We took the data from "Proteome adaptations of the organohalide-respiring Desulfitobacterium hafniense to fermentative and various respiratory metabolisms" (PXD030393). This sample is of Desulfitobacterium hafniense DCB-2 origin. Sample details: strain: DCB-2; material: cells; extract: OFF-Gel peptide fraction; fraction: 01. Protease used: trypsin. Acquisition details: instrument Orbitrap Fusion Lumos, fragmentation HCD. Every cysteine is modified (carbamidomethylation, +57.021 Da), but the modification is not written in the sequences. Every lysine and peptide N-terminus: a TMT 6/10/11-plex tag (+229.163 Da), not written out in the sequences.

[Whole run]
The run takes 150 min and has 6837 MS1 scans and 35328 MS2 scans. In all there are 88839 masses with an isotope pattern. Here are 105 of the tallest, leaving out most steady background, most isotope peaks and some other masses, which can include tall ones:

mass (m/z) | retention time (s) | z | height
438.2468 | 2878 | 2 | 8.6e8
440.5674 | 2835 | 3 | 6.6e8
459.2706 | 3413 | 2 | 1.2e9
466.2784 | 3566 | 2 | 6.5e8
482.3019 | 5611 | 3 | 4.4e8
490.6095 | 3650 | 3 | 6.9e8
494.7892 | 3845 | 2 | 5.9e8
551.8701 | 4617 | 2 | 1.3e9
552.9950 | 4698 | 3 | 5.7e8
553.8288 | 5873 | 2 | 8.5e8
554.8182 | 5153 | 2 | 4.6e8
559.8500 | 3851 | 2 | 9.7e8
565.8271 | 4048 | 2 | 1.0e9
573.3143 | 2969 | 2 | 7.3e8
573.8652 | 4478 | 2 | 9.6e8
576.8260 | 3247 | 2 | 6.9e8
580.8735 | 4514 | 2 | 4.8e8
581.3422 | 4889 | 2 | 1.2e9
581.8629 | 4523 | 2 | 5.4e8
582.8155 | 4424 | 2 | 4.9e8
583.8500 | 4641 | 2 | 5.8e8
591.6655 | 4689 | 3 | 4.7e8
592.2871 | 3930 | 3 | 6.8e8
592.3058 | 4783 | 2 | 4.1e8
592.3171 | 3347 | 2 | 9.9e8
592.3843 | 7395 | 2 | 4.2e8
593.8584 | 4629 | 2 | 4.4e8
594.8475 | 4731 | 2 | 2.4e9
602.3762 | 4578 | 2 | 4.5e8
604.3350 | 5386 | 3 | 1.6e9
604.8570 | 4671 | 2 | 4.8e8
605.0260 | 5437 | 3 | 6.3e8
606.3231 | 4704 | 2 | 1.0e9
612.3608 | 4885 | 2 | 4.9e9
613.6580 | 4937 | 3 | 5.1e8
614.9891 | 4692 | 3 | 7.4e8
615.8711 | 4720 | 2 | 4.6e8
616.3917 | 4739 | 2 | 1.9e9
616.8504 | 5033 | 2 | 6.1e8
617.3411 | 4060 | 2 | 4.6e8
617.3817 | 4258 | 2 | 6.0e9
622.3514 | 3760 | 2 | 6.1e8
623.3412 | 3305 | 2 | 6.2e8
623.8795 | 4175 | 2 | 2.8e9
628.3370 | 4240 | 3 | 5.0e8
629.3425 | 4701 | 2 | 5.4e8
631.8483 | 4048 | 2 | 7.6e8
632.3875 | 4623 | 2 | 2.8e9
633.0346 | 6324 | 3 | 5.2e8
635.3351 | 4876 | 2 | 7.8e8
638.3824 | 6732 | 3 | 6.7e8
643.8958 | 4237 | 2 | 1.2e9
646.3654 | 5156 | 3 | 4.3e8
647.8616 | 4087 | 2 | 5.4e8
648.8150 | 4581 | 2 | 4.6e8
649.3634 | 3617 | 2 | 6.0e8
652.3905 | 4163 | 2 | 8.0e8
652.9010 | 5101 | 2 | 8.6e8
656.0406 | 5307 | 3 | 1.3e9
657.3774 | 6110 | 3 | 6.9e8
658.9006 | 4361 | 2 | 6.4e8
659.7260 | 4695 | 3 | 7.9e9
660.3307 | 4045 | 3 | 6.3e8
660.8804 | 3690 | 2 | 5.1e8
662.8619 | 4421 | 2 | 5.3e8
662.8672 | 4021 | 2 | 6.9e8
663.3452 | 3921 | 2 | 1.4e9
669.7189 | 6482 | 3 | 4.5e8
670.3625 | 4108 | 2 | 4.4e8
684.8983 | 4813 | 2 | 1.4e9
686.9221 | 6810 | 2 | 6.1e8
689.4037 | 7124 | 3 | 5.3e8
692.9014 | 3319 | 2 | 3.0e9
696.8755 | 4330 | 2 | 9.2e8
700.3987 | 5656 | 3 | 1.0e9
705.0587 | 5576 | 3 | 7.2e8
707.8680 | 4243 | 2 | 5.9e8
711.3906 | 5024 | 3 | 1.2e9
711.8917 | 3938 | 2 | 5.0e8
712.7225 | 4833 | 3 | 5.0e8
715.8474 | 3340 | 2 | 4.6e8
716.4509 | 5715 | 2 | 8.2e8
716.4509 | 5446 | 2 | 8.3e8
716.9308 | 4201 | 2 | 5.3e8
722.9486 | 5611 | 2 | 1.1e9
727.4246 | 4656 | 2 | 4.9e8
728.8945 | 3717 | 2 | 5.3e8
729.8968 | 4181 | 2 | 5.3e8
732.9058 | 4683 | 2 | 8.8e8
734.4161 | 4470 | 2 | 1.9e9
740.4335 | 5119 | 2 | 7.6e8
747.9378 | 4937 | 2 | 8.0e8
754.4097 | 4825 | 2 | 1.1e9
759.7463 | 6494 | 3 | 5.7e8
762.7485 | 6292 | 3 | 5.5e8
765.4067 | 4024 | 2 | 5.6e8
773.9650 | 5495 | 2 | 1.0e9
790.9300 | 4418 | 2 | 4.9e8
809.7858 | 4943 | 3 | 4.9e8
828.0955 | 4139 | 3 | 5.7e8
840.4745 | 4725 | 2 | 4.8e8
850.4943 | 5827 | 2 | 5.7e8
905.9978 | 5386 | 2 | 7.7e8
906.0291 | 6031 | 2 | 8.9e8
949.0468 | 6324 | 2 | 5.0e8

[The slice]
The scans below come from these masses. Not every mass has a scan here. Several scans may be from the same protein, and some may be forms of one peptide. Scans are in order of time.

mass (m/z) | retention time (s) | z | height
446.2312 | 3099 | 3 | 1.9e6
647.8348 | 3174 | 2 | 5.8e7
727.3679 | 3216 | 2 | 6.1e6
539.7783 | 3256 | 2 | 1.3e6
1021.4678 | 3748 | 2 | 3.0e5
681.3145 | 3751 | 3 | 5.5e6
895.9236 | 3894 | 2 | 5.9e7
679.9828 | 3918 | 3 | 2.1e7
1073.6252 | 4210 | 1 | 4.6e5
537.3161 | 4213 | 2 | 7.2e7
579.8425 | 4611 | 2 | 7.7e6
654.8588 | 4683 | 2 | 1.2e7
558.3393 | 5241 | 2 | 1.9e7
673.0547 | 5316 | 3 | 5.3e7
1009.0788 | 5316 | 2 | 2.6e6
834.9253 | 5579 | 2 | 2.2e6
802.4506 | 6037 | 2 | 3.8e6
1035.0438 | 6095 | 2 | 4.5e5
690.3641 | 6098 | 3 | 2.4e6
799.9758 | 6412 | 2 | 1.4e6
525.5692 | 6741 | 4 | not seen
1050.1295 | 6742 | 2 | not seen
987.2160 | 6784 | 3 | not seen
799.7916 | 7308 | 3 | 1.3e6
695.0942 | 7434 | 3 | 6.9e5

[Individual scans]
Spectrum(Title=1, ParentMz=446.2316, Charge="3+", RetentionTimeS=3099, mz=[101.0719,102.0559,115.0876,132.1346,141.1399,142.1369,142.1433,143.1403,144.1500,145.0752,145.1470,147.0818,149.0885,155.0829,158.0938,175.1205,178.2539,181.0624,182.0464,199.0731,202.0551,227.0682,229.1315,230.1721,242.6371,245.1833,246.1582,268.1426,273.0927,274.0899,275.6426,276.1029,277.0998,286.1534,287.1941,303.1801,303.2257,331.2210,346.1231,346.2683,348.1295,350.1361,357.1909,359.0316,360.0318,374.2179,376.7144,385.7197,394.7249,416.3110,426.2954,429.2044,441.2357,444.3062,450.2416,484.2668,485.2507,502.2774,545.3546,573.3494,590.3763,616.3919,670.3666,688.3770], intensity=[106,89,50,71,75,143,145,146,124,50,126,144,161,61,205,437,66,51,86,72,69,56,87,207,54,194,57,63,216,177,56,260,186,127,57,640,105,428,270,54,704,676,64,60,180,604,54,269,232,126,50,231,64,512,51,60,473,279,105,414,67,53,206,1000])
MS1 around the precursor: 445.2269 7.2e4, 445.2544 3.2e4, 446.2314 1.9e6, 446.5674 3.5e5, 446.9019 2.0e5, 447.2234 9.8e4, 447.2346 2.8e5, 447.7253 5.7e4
Potential peptides:
- TLEDM(ox)QAGAR (0.99)
Source protein: Cysteine--tRNA ligase (cysS, B8G1U2)
Identified fragments: {"y1": 175.12, "y2": 246.16, "y3": 303.18, "y4": 374.22, "y5": 502.28, "b1": 331.22, "b2": 444.31, "b3": 573.35, "b4": 688.38, "y1-NH3": 158.09, "y2-NH3": 229.13, "y3-NH3": 286.15, "y4-NH3": 357.19, "y5-NH3": 485.25, "b2-H2O": 426.30, "b4-H2O": 670.37, "a1": 303.23, "a2": 416.31, "a3": 545.35, "internal-M(ox)Q": 276.10, "immonium Q": 101.07, "immonium E": 102.06, "intact tag": 230.17}

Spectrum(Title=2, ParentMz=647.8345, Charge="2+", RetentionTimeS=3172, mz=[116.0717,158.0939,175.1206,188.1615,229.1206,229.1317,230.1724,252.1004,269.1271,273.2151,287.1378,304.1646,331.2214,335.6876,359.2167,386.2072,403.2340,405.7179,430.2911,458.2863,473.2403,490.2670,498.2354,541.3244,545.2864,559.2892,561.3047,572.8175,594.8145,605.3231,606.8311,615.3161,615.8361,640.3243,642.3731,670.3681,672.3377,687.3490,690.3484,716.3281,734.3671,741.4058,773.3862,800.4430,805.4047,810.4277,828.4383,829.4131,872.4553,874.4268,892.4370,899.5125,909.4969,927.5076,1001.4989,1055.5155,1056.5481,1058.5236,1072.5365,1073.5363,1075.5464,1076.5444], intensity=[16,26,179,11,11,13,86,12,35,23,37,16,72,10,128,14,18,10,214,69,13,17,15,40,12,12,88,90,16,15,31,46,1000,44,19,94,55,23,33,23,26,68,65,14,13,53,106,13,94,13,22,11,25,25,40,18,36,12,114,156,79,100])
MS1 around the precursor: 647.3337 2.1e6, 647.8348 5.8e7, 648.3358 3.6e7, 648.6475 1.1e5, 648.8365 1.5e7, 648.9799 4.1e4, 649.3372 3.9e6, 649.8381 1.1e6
Potential peptides:
- EVM(ox)EASVER (0.99)
Source protein: Chorismate synthase (aroC, B8FQ92)
Identified fragments: {"y1": 175.12, "y2": 304.16, "y3": 403.23, "y4": 490.27, "y5": 561.30, "y6": 690.35, "b1": 359.22, "b2": 458.29, "b3": 605.32, "b4": 734.37, "b5": 805.40, "b6": 892.44, "y1-NH3": 158.09, "y2-NH3": 287.14, "y3-NH3": 386.21, "y4-NH3": 473.24, "y6-H2O": 672.34, "y7-CH4SO": 773.39, "y8-CH4SO": 872.46, "b3-CH4SO": 541.32, "b4-CH4SO": 670.37, "b5-CH4SO": 741.41, "b6-CH4SO": 828.44, "b6-H2O": 874.43, "b7-CH4SO": 927.51, "b8-CH4SO": 1056.55, "a1": 331.22, "a2": 430.29, "parent-CH4SO++": 615.84, "intact tag": 230.17}

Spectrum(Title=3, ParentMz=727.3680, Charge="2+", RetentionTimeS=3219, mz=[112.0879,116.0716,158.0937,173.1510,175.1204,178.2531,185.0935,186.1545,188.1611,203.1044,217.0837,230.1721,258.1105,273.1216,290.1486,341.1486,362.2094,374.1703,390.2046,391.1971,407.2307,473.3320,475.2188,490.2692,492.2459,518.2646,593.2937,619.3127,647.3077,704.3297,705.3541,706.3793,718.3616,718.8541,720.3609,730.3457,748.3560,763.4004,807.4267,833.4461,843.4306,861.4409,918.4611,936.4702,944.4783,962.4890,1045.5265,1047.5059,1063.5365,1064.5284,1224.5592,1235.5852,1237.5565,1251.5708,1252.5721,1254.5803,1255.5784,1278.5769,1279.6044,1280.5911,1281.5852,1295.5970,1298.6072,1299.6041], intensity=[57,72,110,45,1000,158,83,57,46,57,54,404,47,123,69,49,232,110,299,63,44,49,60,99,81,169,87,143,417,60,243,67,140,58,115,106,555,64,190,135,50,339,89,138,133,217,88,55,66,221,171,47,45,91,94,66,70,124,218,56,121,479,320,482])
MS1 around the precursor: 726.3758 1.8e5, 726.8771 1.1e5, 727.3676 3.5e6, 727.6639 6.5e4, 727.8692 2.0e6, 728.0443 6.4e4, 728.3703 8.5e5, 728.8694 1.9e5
Potential peptides:
- CQETLTTTDR (0.99)
Source protein: Queuine tRNA-ribosyltransferase (tgt, B8FQV2)
Identified fragments: {"y1": 175.12, "y2": 290.15, "y3": 391.20, "y4": 492.25, "y5": 593.29, "y6": 706.38, "y7": 807.43, "y8": 936.47, "y9": 1064.53, "b1": 390.20, "b2": 518.26, "b3": 647.31, "b4": 748.36, "b5": 861.44, "b6": 962.49, "b7": 1063.54, "b9": 1279.60, "y1-NH3": 158.09, "y2-NH3": 273.12, "y3-NH3": 374.17, "y4-NH3": 475.22, "y8-H2O": 918.46, "y9-NH3": 1047.51, "b4-H2O": 730.35, "b5-H2O": 843.43, "b6-H2O": 944.48, "b7-H2O": 1045.53, "a1": 362.21, "a2": 490.27, "a3": 619.31, "a4": 720.36, "a5": 833.45, "parent-H2O++": 718.36, "parent-NH3++": 718.85, "internal-TT-H2O": 185.09, "internal-TT": 203.10, "internal-TD": 217.08, "internal-QE": 258.11, "immonium R-NH3": 112.09, "intact tag": 230.17}

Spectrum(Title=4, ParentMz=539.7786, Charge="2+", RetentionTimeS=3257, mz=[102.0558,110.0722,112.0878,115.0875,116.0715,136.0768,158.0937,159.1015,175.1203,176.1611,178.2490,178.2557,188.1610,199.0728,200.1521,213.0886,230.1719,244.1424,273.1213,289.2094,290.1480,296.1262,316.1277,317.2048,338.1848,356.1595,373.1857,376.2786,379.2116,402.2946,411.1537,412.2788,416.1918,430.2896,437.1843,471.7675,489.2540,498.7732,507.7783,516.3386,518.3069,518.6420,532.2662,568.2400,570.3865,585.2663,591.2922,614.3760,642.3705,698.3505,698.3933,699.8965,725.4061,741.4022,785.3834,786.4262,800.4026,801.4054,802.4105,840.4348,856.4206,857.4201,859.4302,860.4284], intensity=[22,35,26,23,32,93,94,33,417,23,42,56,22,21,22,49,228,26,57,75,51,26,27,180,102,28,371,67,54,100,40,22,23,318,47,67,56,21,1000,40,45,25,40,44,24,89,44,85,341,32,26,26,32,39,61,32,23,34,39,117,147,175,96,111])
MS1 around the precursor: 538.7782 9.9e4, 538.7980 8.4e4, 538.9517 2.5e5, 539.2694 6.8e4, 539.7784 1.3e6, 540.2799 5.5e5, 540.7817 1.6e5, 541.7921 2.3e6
Potential peptides:
- SLPDM(ox)DR (0.99)
Source protein: AAA+ ATPase domain-containing protein (Dhaf_3284, B8G2F2)
Identified fragments: {"y1": 175.12, "y2": 290.15, "y3": 437.18, "b1": 317.20, "b2": 430.29, "b4": 642.37, "y1-NH3": 158.09, "y2-NH3": 273.12, "y3-CH4SO": 373.19, "y5-CH4SO": 585.27, "y5-H2O++": 316.13, "y6-CH4SO": 698.35, "b2-H2O": 412.28, "b5-CH4SO": 725.41, "b6-CH4SO": 840.43, "a1": 289.21, "a2": 402.29, "a4": 614.38, "parent-CH4SO++": 507.78, "immonium R-NH3": 112.09, "intact tag": 230.17}

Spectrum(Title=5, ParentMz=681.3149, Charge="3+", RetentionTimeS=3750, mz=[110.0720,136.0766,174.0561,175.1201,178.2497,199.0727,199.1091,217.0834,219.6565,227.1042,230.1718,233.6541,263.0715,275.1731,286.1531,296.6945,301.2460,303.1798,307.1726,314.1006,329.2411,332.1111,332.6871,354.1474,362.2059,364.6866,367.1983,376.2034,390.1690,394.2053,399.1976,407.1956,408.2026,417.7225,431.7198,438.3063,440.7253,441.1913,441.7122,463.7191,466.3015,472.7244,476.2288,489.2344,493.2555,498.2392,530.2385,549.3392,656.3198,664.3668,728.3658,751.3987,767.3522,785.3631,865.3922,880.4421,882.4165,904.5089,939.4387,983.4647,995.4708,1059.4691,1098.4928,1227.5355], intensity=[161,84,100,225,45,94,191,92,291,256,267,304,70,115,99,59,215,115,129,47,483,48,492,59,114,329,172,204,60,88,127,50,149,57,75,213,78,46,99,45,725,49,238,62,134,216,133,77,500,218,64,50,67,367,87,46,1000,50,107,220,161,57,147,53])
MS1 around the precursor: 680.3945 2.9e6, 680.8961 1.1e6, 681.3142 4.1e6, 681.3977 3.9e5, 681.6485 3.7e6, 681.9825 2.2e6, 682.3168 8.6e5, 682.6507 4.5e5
Potential peptides:
- VHM(ox)DSEDTPEYW(kyn)QR (0.90)
Source protein: Chorismate synthase (aroC, B8FQ92)
Identified fragments: {"y1": 175.12, "y2": 303.18, "y3": 493.26, "y4": 656.32, "y5": 785.36, "y6": 882.42, "y6++": 441.71, "y7": 983.46, "y8": 1098.49, "y9": 1227.54, "b1": 329.24, "b2": 466.30, "b2++": 233.65, "b3++": 307.17, "b4": 728.37, "b4++": 364.69, "b5++": 408.20, "b6++": 472.72, "b7": 1059.47, "b7++": 530.24, "y2-NH3": 286.15, "y3-NH3": 476.23, "y5-H2O": 767.35, "y6-NH3": 865.39, "b3-CH4SO": 549.34, "b4-CH4SO": 664.37, "b5-CH4SO": 751.40, "b5-H2O++": 399.20, "b6-CH4SO": 880.44, "b6-H2O++": 463.72, "b7-CH4SO": 995.47, "a1": 301.25, "a2": 438.31, "internal-SE-H2O": 199.07, "internal-TP": 199.11, "internal-SE": 217.08, "internal-PE": 227.10, "internal-M(ox)D": 263.07, "internal-DSE-H2O": 314.10, "internal-DSE": 332.11, "internal-YW(kyn)": 354.15, "internal-PEY": 390.17, "immonium H": 110.07, "immonium Y": 136.08, "intact tag": 230.17}

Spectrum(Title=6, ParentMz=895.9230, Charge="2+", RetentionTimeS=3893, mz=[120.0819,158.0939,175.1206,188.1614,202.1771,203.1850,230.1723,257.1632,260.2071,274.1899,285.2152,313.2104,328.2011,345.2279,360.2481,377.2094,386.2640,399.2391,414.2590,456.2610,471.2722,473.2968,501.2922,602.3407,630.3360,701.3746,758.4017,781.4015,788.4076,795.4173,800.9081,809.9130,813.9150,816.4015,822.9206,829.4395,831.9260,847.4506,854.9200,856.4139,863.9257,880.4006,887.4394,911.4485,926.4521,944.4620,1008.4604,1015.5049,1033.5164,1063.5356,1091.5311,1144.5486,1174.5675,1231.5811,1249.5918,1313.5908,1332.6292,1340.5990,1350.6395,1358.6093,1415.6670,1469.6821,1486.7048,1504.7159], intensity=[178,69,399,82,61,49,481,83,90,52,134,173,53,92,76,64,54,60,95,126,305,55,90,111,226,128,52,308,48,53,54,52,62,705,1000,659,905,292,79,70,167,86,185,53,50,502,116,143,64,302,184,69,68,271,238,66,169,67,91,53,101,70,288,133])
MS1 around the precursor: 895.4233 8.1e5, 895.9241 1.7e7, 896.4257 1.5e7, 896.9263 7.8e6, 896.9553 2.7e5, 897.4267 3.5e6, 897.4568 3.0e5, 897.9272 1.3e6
Potential peptides: not identified

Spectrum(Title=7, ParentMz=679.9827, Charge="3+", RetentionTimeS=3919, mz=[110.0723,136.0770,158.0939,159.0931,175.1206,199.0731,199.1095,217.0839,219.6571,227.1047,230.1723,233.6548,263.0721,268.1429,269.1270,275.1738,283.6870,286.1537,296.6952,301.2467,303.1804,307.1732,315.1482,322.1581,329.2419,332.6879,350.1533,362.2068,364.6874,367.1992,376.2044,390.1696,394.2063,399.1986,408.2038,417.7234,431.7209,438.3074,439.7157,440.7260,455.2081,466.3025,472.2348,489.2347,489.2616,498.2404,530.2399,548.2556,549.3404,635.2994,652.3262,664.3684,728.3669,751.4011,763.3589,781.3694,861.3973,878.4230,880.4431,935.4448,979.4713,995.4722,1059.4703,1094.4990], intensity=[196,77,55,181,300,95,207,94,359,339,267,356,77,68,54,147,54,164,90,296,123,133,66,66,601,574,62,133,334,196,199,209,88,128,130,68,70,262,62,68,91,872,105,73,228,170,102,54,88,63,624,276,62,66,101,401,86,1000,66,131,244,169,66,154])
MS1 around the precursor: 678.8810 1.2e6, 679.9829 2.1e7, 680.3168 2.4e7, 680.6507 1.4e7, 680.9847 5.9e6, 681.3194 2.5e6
Compared with scan 5, the neutral mass is about 4.00 Da lighter. The peaks in common include that scan's b3++, b4, b4++, b5++, b7, b7++, y1 and y2. Moved by the same mass, divided by the ion's charge: scan 5's y3 to 489.26, y4 to 652.33, y5 to 781.37, y6 to 878.42, y6++ to 439.72.
Potential peptides:
- VHM(ox)DSEDTPEYWQR (0.99)
Source protein: Chorismate synthase (aroC, B8FQ92)
Identified fragments: {"y1": 175.12, "y2": 303.18, "y3": 489.26, "y4": 652.33, "y5": 781.37, "y6": 878.42, "y6++": 439.72, "y7": 979.47, "y8": 1094.50, "b1": 329.24, "b2": 466.30, "b2++": 233.65, "b3++": 307.17, "b4": 728.37, "b4++": 364.69, "b5++": 408.20, "b7": 1059.47, "b7++": 530.24, "y1-NH3": 158.09, "y2-NH3": 286.15, "y3-NH3": 472.23, "y4-NH3": 635.30, "y5-H2O": 763.36, "y6-NH3": 861.40, "b3-CH4SO": 549.34, "b4-CH4SO": 664.37, "b5-CH4SO": 751.40, "b5-H2O++": 399.20, "b6-CH4SO": 880.44, "b7-CH4SO": 995.47, "a1": 301.25, "a2": 438.31, "internal-SE-H2O": 199.07, "internal-TP": 199.11, "internal-SE": 217.08, "internal-PE": 227.10, "internal-M(ox)D": 263.07, "internal-WQ": 315.15, "internal-YW-CO": 322.16, "internal-YW": 350.15, "internal-PEY": 390.17, "immonium H": 110.07, "immonium Y": 136.08, "immonium W": 159.09, "intact tag": 230.17}

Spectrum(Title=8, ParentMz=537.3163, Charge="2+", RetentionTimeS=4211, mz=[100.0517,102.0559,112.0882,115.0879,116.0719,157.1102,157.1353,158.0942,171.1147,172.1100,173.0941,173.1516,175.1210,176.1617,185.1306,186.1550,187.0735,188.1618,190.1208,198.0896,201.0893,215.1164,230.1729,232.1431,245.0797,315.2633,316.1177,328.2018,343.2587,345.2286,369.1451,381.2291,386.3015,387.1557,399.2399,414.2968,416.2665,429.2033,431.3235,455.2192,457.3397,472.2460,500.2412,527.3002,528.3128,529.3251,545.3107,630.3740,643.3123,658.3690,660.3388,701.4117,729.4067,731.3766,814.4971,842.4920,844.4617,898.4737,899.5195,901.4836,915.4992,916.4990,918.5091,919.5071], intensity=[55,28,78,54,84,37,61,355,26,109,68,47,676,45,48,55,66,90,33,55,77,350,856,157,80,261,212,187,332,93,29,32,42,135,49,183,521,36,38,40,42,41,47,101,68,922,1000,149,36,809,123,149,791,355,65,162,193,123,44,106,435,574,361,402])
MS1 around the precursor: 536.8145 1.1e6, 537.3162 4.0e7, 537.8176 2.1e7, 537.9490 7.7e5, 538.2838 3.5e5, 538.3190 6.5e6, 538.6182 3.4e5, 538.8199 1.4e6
Potential peptides:
- LADEALGR (0.99)
Source protein: Cysteine--tRNA ligase (cysS, B8G1U2)
Identified fragments: {"y1": 175.12, "y2": 232.14, "y3": 345.23, "y4": 416.27, "y5": 545.31, "y6": 660.34, "y7": 731.38, "b1": 343.26, "b2": 414.30, "b3": 529.33, "b4": 658.37, "b5": 729.41, "b6": 842.49, "b7": 899.52, "y1-H2O": 157.11, "y1-NH3": 158.09, "y2-NH3": 215.12, "y3-NH3": 328.20, "y4-NH3": 399.24, "y5-H2O": 527.30, "y6-NH3": 643.31, "a1": 315.26, "a2": 386.30, "a4": 630.37, "a5": 701.41, "a6": 814.50, "parent-H2O++": 528.31, "internal-AL-CO": 157.14, "internal-LG": 171.11, "internal-EA-CO": 173.09, "internal-AL": 185.13, "internal-AD": 187.07, "internal-EA": 201.09, "internal-DE": 245.08, "internal-ADE": 316.12, "internal-ADEA": 387.16, "internal-DEAL": 429.20, "immonium E": 102.06, "immonium R-NH3": 112.09, "intact tag": 230.17}

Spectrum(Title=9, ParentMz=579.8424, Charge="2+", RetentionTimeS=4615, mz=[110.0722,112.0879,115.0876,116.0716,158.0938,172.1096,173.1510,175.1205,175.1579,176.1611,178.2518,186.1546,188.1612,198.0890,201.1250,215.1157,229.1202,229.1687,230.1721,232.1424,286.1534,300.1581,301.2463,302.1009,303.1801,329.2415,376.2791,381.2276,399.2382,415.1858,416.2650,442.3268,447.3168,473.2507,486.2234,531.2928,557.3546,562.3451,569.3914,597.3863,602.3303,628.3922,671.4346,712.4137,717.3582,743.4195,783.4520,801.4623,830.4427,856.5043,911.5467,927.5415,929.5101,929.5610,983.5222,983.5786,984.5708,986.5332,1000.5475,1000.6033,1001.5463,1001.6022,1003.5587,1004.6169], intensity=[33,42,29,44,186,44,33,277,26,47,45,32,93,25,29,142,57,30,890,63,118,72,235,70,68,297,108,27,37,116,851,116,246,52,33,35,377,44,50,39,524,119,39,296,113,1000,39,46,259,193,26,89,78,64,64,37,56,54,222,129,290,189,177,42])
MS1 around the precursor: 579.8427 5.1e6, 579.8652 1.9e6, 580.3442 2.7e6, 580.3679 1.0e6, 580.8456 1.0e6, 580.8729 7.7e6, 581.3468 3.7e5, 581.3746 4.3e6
Potential peptides:
- VIDADLAGR (0.99)
Source protein: DUF917 domain-containing protein (Dhaf_2201, B8FSM4)
Identified fragments: {"y1": 175.12, "y2": 232.14, "y3": 303.18, "y4": 416.27, "y5": 531.29, "y6": 602.33, "y7": 717.36, "y8": 830.44, "b1": 329.24, "b2": 442.33, "b3": 557.35, "b4": 628.39, "b5": 743.42, "b6": 856.50, "b7": 927.54, "b8": 984.57, "y1-NH3": 158.09, "y2-NH3": 215.12, "y3-NH3": 286.15, "y4-NH3": 399.24, "a1": 301.25, "internal-ID-CO": 201.13, "internal-ID": 229.12, "internal-IDA": 300.16, "internal-DAD": 302.10, "internal-IDAD": 415.19, "immonium R-NH3": 112.09, "intact tag": 230.17}

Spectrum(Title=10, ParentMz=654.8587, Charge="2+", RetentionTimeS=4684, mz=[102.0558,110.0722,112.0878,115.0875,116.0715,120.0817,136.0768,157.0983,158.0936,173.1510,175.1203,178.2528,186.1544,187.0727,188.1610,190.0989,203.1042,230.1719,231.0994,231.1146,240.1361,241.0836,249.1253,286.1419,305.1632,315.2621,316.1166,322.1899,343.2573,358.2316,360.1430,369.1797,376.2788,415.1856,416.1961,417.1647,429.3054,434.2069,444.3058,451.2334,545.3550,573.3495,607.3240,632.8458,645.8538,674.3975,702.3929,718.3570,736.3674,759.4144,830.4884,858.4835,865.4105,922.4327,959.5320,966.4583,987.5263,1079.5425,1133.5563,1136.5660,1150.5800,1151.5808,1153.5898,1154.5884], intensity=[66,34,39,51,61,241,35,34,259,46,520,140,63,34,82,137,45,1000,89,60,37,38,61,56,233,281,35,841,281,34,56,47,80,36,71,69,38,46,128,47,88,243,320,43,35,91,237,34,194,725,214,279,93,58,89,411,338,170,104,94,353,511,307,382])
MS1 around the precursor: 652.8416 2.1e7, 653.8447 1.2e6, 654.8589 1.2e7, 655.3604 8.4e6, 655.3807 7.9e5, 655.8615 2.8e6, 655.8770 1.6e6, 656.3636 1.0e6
Potential peptides:
- ITEEGVEFR (0.99)
Source protein: Queuine tRNA-ribosyltransferase (tgt, B8FQV2)
Identified fragments: {"y1": 175.12, "y2": 322.19, "y3": 451.23, "y5": 607.32, "y6": 736.37, "y7": 865.41, "y8": 966.46, "b1": 343.26, "b2": 444.31, "b3": 573.35, "b4": 702.39, "b5": 759.41, "b6": 858.48, "b7": 987.53, "y1-NH3": 158.09, "y2-NH3": 305.16, "y3-NH3": 434.21, "y6-H2O": 718.36, "a1": 315.26, "a3": 545.36, "a4": 674.40, "a6": 830.49, "a7": 959.53, "parent-H2O++": 645.85, "internal-GV": 157.10, "internal-EG": 187.07, "internal-TE-CO": 203.10, "internal-TE": 231.10, "internal-EGV": 286.14, "internal-EEG": 316.12, "internal-TEE": 360.14, "internal-EEGV": 415.19, "internal-TEEG": 417.16, "immonium E": 102.06, "immonium R-NH3": 112.09, "immonium F": 120.08, "intact tag": 230.17}

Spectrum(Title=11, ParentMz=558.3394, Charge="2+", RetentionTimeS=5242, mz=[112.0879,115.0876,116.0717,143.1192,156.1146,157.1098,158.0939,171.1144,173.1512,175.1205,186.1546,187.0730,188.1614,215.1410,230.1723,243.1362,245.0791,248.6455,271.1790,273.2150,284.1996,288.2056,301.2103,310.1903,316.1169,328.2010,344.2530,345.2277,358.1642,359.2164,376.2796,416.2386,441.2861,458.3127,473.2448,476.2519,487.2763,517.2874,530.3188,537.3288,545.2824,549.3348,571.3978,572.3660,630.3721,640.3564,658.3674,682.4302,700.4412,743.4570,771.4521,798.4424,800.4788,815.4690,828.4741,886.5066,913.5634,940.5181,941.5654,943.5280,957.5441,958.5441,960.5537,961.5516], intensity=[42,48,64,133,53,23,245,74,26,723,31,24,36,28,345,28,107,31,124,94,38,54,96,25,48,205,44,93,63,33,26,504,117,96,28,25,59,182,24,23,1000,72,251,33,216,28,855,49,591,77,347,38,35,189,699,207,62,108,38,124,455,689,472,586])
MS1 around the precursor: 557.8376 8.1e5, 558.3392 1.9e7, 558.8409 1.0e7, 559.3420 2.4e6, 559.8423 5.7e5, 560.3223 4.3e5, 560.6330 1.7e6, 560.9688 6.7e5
Potential peptides:
- ADEILGLR (0.99)
Source protein: Queuine tRNA-ribosyltransferase (tgt, B8FQV2)
Identified fragments: {"y1": 175.12, "y2": 288.21, "y3": 345.23, "y4": 458.31, "y5": 571.40, "y6": 700.44, "y7": 815.47, "b1": 301.21, "b2": 416.24, "b3": 545.28, "b4": 658.37, "b5": 771.45, "b6": 828.47, "b7": 941.57, "y1-H2O": 157.11, "y1-NH3": 158.09, "y2-NH3": 271.18, "y3-NH3": 328.20, "y4-NH3": 441.29, "y6-H2O": 682.43, "y7-NH3": 798.44, "b4-H2O": 640.36, "a1": 273.22, "a3": 517.29, "a4": 630.37, "a5": 743.46, "a6": 800.48, "a7": 913.56, "parent-H2O++": 549.33, "internal-LG-CO": 143.12, "internal-LG": 171.11, "internal-EI-CO": 215.14, "internal-EI": 243.14, "internal-DE": 245.08, "internal-ILG": 284.20, "internal-DEI": 358.16, "immonium R-NH3": 112.09, "intact tag": 230.17}

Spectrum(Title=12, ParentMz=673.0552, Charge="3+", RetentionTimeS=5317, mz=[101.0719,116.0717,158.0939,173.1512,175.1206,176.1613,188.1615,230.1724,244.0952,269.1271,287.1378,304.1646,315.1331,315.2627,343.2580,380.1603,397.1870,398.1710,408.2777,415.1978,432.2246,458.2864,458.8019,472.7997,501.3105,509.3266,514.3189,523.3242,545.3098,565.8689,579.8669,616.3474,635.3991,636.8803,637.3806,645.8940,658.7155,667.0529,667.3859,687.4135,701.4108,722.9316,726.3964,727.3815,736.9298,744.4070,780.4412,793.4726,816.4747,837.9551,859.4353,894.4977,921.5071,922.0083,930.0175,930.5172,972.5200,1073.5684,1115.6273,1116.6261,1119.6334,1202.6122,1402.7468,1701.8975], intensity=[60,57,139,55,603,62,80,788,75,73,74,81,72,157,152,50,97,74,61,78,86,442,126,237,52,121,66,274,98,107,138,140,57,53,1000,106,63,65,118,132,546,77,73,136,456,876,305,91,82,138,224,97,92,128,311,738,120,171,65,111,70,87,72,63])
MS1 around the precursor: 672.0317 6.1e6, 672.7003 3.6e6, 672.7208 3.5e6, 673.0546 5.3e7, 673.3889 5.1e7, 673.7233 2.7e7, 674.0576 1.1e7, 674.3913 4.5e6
Potential peptides:
- IDKETIDQALQER (0.99)
Source protein: Chorismate synthase (aroC, B8FQ92)
Identified fragments: {"y1": 175.12, "y2": 304.16, "y3": 432.22, "y4": 545.31, "y5": 616.35, "y6": 744.41, "y7": 859.44, "y8": 972.52, "y9": 1073.57, "y10": 1202.61, "y11++": 780.44, "y12++": 837.96, "b1": 343.26, "b2": 458.29, "b3++": 408.28, "b4++": 472.80, "b5++": 523.32, "b6++": 579.87, "b7++": 637.38, "b8++": 701.41, "b9++": 736.93, "b10++": 793.47, "y1-NH3": 158.09, "y2-NH3": 287.14, "y3-NH3": 415.20, "y6-H2O": 726.40, "y6-NH3": 727.38, "b5-H2O++": 514.32, "a1": 315.26, "parent-H2O+++": 667.05, "parent-NH3+++": 667.39, "internal-DQ": 244.10, "internal-DQA": 315.13, "immonium Q": 101.07, "intact tag": 230.17}

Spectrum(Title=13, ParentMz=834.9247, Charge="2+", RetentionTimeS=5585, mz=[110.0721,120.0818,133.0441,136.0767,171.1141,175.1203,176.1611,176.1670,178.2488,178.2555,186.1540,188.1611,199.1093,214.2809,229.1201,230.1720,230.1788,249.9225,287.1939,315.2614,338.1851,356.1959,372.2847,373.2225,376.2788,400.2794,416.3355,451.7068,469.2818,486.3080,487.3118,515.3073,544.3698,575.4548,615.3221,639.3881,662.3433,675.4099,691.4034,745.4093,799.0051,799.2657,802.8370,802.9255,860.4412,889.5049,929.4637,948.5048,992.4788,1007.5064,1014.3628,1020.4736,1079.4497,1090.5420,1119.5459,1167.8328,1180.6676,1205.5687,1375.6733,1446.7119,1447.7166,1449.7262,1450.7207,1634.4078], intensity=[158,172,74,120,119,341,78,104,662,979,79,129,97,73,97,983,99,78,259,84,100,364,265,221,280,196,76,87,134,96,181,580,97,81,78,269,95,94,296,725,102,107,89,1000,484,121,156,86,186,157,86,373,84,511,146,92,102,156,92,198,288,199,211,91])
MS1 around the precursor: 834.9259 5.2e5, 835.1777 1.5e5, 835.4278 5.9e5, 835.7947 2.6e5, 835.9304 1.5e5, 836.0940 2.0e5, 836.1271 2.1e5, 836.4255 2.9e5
Potential peptides:
- GIDM(ox)FDCVLPTR (0.99)
Source protein: Queuine tRNA-ribosyltransferase (tgt, B8FQV2)
Identified fragments: {"y1": 175.12, "y3": 373.22, "y4": 486.31, "y6": 745.41, "y7": 860.44, "y8": 1007.51, "b1": 287.19, "b2": 400.28, "b3": 515.31, "b4": 662.34, "y3-NH3": 356.20, "y4-NH3": 469.28, "y9-CH4SO": 1090.54, "y10-CH4SO": 1205.57, "b7-CH4SO": 1020.47, "b8-CH4SO": 1119.55, "b10-H2O": 1375.67, "a2": 372.28, "a3": 487.31, "parent-CH4SO++": 802.93, "immonium F": 120.08, "immonium C(cam)": 133.04, "intact tag": 230.17}

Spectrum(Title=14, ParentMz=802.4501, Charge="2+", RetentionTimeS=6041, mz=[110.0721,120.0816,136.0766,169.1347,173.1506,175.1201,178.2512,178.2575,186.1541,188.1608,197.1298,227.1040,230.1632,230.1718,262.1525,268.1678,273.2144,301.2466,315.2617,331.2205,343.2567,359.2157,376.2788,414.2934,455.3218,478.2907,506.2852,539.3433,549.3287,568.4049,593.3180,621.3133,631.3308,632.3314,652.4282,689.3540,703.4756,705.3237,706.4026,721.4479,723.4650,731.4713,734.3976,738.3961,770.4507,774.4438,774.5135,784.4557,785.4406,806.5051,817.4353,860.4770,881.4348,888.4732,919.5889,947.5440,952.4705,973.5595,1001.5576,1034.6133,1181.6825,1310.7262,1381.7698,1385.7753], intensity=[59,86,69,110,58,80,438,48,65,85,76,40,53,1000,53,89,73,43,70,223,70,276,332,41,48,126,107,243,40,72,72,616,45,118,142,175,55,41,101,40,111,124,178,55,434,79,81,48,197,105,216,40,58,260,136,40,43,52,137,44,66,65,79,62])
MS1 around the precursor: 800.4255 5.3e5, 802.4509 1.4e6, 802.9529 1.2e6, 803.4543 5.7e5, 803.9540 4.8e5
Potential peptides:
- EFDLM(ox)AIYK (0.99)
Source protein: AAA+ ATPase domain-containing protein (Dhaf_3284, B8G2F2)
Identified fragments: {"y1": 376.28, "y2": 539.34, "y3": 652.43, "y4": 723.47, "b1": 359.22, "b2": 506.29, "b3": 621.31, "b4": 734.40, "b5": 881.43, "b6": 952.47, "y5-CH4SO": 806.51, "y6-CH4SO": 919.59, "y7-CH4SO": 1034.61, "y8-CH4SO": 1181.68, "b5-CH4SO": 817.44, "b6-CH4SO": 888.47, "b7-CH4SO": 1001.56, "a1": 331.22, "a2": 478.29, "a3": 593.32, "a4": 706.40, "parent-CH4SO++": 770.45, "immonium F": 120.08, "immonium Y": 136.08, "intact tag": 230.17}

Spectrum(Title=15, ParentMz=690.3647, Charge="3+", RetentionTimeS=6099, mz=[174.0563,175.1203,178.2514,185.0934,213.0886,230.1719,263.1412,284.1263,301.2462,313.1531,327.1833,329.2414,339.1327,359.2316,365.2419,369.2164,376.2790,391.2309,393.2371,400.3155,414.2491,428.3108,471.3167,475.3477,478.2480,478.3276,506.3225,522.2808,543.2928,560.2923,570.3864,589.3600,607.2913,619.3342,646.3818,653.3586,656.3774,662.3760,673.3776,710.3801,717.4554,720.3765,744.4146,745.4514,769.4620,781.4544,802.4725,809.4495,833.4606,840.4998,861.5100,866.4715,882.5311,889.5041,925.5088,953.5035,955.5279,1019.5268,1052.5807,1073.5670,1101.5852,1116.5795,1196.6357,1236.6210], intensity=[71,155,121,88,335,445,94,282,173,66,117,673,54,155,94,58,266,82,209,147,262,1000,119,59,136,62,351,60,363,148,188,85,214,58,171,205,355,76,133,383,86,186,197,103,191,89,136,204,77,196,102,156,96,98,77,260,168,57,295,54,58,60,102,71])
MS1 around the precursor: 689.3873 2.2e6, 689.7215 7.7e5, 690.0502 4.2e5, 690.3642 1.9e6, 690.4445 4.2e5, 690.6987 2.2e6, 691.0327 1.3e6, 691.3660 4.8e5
Potential peptides:
- YLM(ox)GVGSPDALIEGVM(ox)R (0.99)
Source protein: Queuine tRNA-ribosyltransferase (tgt, B8FQV2)
Identified fragments: {"y1": 175.12, "y4": 478.25, "y5": 607.29, "y6": 720.38, "y7": 833.46, "y9": 1019.53, "y10": 1116.58, "b1": 393.24, "b2": 506.32, "b3": 653.36, "b4": 710.38, "b5": 809.45, "b6": 866.47, "b7": 953.50, "b10": 1236.62, "y4-CH4SO": 414.25, "y5-CH4SO": 543.29, "y6-CH4SO": 656.38, "y7-CH4SO": 769.46, "y8-CH4SO": 840.50, "y9-CH4SO": 955.53, "y10-CH4SO": 1052.58, "y12-CH4SO": 1196.64, "b3-CH4SO": 589.36, "b4-CH4SO": 646.38, "b5-CH4SO": 745.45, "b6-CH4SO": 802.47, "b7-CH4SO": 889.50, "b9-CH4SO": 1101.59, "a1": 365.24, "a2": 478.33, "a5": 781.45, "a7": 925.51, "internal-PDA": 284.13, "intact tag": 230.17}

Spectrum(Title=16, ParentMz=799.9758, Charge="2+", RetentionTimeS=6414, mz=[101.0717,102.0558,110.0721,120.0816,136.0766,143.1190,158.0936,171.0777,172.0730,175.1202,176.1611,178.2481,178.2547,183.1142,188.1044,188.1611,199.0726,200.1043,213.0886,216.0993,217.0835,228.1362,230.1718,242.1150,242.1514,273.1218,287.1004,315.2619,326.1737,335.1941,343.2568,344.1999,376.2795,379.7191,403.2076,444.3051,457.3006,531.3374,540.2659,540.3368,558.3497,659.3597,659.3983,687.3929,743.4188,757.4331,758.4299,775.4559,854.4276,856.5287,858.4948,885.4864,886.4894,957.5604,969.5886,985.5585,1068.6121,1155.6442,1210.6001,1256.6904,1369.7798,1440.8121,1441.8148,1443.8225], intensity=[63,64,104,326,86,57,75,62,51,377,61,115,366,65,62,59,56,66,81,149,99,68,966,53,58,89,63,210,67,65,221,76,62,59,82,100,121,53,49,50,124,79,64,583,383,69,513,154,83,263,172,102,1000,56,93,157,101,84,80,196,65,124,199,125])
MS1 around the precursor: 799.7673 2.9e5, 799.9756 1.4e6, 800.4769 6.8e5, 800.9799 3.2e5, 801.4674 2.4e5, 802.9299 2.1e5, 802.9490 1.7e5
Potential peptides:
- ITSPDLIQLVDR (0.99)
Source protein: DUF917 domain-containing protein (Dhaf_2201, B8FSM4)
Identified fragments: {"y1": 175.12, "y7": 856.53, "y9": 1068.61, "y10": 1155.64, "y11": 1256.69, "b1": 343.26, "b2": 444.31, "b3": 531.34, "b5": 743.42, "b7": 969.59, "y1-NH3": 158.09, "y2-NH3": 273.12, "a1": 315.26, "internal-PDL": 326.17, "immonium Q": 101.07, "intact tag": 230.17}

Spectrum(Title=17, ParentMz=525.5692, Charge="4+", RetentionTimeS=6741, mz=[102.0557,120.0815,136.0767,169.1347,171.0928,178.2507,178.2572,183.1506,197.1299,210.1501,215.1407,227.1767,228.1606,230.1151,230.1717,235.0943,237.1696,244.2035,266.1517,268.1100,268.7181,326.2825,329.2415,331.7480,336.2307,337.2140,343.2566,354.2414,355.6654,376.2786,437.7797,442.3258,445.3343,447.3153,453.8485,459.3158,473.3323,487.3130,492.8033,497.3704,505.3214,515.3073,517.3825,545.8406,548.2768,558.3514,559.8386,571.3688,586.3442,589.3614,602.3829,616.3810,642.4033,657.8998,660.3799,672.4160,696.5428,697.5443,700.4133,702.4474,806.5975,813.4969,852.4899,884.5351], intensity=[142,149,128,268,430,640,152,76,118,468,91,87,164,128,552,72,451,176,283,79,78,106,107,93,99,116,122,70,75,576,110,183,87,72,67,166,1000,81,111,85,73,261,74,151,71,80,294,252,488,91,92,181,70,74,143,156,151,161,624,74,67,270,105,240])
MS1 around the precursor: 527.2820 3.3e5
Potential peptides:
- IVEELATQEGLTLPK (0.99)
Source protein: AAA+ ATPase domain-containing protein (Dhaf_3284, B8G2F2)
Identified fragments: {"y1": 376.28, "y2": 473.33, "y2++": 237.17, "b1": 343.26, "b2": 442.33, "b3": 571.37, "b4": 700.41, "b5": 813.50, "b6": 884.54, "a4": 672.42, "immonium E": 102.06, "intact tag": 230.17}

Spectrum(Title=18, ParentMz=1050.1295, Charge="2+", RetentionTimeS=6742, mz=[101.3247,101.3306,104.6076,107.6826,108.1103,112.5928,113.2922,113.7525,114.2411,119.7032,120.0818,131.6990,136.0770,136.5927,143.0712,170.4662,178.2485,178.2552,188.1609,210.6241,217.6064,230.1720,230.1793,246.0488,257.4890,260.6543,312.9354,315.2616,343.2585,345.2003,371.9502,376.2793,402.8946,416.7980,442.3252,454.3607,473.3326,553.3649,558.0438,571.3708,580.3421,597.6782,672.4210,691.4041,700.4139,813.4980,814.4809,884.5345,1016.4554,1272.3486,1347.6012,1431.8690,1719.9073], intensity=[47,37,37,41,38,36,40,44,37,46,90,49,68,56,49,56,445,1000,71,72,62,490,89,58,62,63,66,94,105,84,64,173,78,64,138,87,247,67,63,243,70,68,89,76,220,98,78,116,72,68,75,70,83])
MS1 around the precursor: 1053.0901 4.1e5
The same neutral mass as scan 17, at another charge and at about the same time. Recurring here: scan 17's b1, b2, b3, b4, b5, b6, y1 and y2.
Potential peptides:
- IVEELATQEGLTLPK (0.99)
Source protein: AAA+ ATPase domain-containing protein (Dhaf_3284, B8G2F2)
Identified fragments: {"y1": 376.28, "y2": 473.33, "b1": 343.26, "b2": 442.33, "b3": 571.37, "b4": 700.41, "b5": 813.50, "b6": 884.53, "b3-H2O": 553.36, "a1": 315.26, "a4": 672.42, "intact tag": 230.17}

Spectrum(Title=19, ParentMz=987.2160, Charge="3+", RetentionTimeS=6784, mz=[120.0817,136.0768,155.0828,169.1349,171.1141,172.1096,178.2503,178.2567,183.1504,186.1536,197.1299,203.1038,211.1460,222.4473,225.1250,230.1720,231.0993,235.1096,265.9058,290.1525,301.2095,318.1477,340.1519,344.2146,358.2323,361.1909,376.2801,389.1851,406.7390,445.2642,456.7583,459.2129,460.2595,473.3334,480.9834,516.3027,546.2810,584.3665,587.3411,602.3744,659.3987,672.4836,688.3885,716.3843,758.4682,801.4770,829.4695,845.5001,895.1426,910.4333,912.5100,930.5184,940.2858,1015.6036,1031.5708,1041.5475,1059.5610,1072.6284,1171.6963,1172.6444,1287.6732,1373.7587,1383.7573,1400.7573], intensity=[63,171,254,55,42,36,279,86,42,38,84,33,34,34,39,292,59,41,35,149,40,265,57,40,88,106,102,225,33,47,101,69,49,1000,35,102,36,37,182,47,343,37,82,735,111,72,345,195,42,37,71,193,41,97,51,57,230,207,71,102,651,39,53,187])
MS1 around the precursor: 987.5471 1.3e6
Potential peptides:
- QSAAEITELDLPGYAVGGLSVGEPK (0.99)
Source protein: Queuine tRNA-ribosyltransferase (tgt, B8FQV2)
Identified fragments: {"y1": 376.28, "y2": 473.33, "y3": 602.37, "y4": 659.40, "y5": 758.47, "y6": 845.50, "y8": 1015.60, "y9": 1072.63, "y10": 1171.70, "b1": 358.23, "b2": 445.26, "b3": 516.30, "b4": 587.34, "b5": 716.38, "b6": 829.47, "b7": 930.52, "b8": 1059.56, "b9": 1172.64, "b10": 1287.67, "b11": 1400.76, "y3-H2O": 584.37, "b7-H2O": 912.51, "b8-H2O": 1041.55, "a5": 688.39, "a6": 801.48, "a8": 1031.57, "internal-PG": 155.08, "internal-AV": 171.11, "internal-LP-CO": 183.15, "internal-TE-CO": 203.10, "internal-LP": 211.15, "internal-TE": 231.10, "internal-YA": 235.11, "internal-PGY": 318.15, "internal-PGYA": 389.19, "internal-TELD": 459.21, "immonium Y": 136.08, "intact tag": 230.17}

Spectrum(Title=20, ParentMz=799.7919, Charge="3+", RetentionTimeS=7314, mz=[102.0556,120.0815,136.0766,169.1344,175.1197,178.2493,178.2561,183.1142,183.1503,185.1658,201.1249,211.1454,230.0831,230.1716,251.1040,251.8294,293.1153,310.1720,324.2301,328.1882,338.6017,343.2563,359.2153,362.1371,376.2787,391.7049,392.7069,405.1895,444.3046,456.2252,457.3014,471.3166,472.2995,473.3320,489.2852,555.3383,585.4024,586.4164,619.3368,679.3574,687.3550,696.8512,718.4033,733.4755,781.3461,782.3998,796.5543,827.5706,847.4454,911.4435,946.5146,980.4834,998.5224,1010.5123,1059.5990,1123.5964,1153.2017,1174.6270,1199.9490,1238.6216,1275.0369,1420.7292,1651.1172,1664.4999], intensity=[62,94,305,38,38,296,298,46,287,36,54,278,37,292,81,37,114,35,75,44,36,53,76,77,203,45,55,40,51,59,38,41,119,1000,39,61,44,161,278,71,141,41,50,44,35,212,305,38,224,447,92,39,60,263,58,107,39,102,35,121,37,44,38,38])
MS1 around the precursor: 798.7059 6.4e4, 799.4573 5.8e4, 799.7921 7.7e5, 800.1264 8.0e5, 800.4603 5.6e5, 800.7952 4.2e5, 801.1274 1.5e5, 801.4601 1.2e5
Potential peptides:
- ELM(ox)YEVLDYTVPLLPK (0.99)
Source protein: Queuine tRNA-ribosyltransferase (tgt, B8FQV2)
Identified fragments: {"y1": 376.28, "y2": 473.33, "y3": 586.42, "y5": 796.55, "b1": 359.22, "b2": 472.30, "b3": 619.34, "b4": 782.40, "b5": 911.44, "b6": 1010.51, "b7": 1123.60, "b8": 1238.62, "b3-CH4SO": 555.34, "b4-CH4SO": 718.40, "b5-CH4SO": 847.45, "b6-CH4SO": 946.51, "b7-CH4SO": 1059.60, "b8-CH4SO": 1174.63, "a2": 444.30, "internal-TV-H2O": 183.11, "internal-PL-CO": 183.15, "internal-TV": 201.12, "internal-PL": 211.15, "internal-YE": 293.12, "internal-PLL": 324.23, "internal-VLD": 328.19, "immonium E": 102.06, "immonium Y": 136.08, "intact tag": 230.17}

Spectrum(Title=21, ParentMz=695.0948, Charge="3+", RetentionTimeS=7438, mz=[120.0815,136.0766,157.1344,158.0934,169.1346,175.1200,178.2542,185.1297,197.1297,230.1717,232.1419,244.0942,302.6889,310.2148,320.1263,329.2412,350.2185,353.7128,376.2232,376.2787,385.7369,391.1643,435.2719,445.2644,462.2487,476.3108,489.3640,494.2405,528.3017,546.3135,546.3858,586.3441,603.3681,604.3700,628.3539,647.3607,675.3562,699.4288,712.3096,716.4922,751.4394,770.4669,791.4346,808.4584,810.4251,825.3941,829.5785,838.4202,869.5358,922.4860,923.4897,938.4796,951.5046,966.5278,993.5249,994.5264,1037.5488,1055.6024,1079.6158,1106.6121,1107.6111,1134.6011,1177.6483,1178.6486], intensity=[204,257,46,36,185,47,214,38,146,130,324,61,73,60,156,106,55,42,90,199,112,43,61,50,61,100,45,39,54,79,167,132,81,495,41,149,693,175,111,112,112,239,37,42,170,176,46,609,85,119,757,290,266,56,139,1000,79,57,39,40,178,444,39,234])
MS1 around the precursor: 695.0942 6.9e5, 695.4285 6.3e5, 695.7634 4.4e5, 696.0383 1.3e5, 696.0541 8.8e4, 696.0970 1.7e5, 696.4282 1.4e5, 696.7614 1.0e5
Potential peptides:
- GDIALAVADQALGLGIK (0.90)
Source protein: Extracellular solute-binding protein family 5 (Dhaf_0035, B8FXZ9)
Identified fragments: {"y1": 376.28, "y2": 489.36, "y3": 546.39, "y5": 716.49, "y6": 829.58, "b4": 586.34, "b5": 699.43, "b6": 770.47, "b7": 869.54, "b9": 1055.60, "intact tag": 230.17}

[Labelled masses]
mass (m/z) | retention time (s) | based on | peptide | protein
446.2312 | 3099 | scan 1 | TLEDM(ox)QAGAR | cysS
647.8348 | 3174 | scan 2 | EVM(ox)EASVER | aroC
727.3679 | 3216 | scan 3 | CQETLTTTDR | tgt
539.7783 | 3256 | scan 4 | SLPDM(ox)DR | AAA+ ATPase domain-containing protein (B8G2F2)
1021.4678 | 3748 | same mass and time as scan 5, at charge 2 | VHM(ox)DSEDTPEYW(kyn)QR | aroC
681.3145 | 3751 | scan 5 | VHM(ox)DSEDTPEYW(kyn)QR | aroC
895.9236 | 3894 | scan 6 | unlabelled | -
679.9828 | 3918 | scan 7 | VHM(ox)DSEDTPEYWQR | aroC
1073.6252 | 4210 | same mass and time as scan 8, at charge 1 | LADEALGR | cysS
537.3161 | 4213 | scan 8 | LADEALGR | cysS
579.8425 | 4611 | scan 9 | VIDADLAGR | DUF917 domain-containing protein (B8FSM4)
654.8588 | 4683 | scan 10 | ITEEGVEFR | tgt
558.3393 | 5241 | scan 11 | ADEILGLR | tgt
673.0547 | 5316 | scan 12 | IDKETIDQALQER | aroC
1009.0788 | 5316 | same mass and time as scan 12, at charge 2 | IDKETIDQALQER | aroC
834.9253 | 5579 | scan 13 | GIDM(ox)FDCVLPTR | tgt
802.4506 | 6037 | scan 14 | EFDLM(ox)AIYK | AAA+ ATPase domain-containing protein (B8G2F2)
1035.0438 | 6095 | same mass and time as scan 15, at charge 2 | YLM(ox)GVGSPDALIEGVM(ox)R | tgt
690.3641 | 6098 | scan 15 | YLM(ox)GVGSPDALIEGVM(ox)R | tgt
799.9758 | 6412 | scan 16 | ITSPDLIQLVDR | DUF917 domain-containing protein (B8FSM4)
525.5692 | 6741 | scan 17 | IVEELATQEGLTLPK | AAA+ ATPase domain-containing protein (B8G2F2)
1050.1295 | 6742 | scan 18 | IVEELATQEGLTLPK | AAA+ ATPase domain-containing protein (B8G2F2)
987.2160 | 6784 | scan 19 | QSAAEITELDLPGYAVGGLSVGEPK | tgt
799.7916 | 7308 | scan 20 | ELM(ox)YEVLDYTVPLLPK | tgt
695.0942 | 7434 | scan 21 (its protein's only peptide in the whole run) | GDIALAVADQALGLGIK | Extracellular solute-binding protein family 5 (B8FXZ9) (rests on one peptide)

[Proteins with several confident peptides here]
- Scans 1 and 8: 2 peptides of Cysteine--tRNA ligase (cysS, B8G1U2). These scans cover residues 159-168 and 326-333 of its 477 residues.
- Scans 2, 5, 7 and 12: 3 peptides of Chorismate synthase (aroC, B8FQ92). These scans cover residues 27-39, 164-177 and 323-331 of its 382 residues.
- Scans 3, 10, 11, 13, 15, 19 and 20: 7 peptides of Queuine tRNA-ribosyltransferase (tgt, B8FQV2). These scans cover residues 108-116, 173-182, 200-240, 245-273 and 324-331 of its 372 residues.
- Scans 4, 14, 17 and 18: 3 peptides of AAA+ ATPase domain-containing protein (Dhaf_3284, B8G2F2). These scans cover residues 42-50, 151-157 and 406-420 of its 459 residues.
- Scans 9 and 16: 2 peptides of DUF917 domain-containing protein (Dhaf_2201, B8FSM4). These scans cover residues 135-143 and 306-317 of its 372 residues.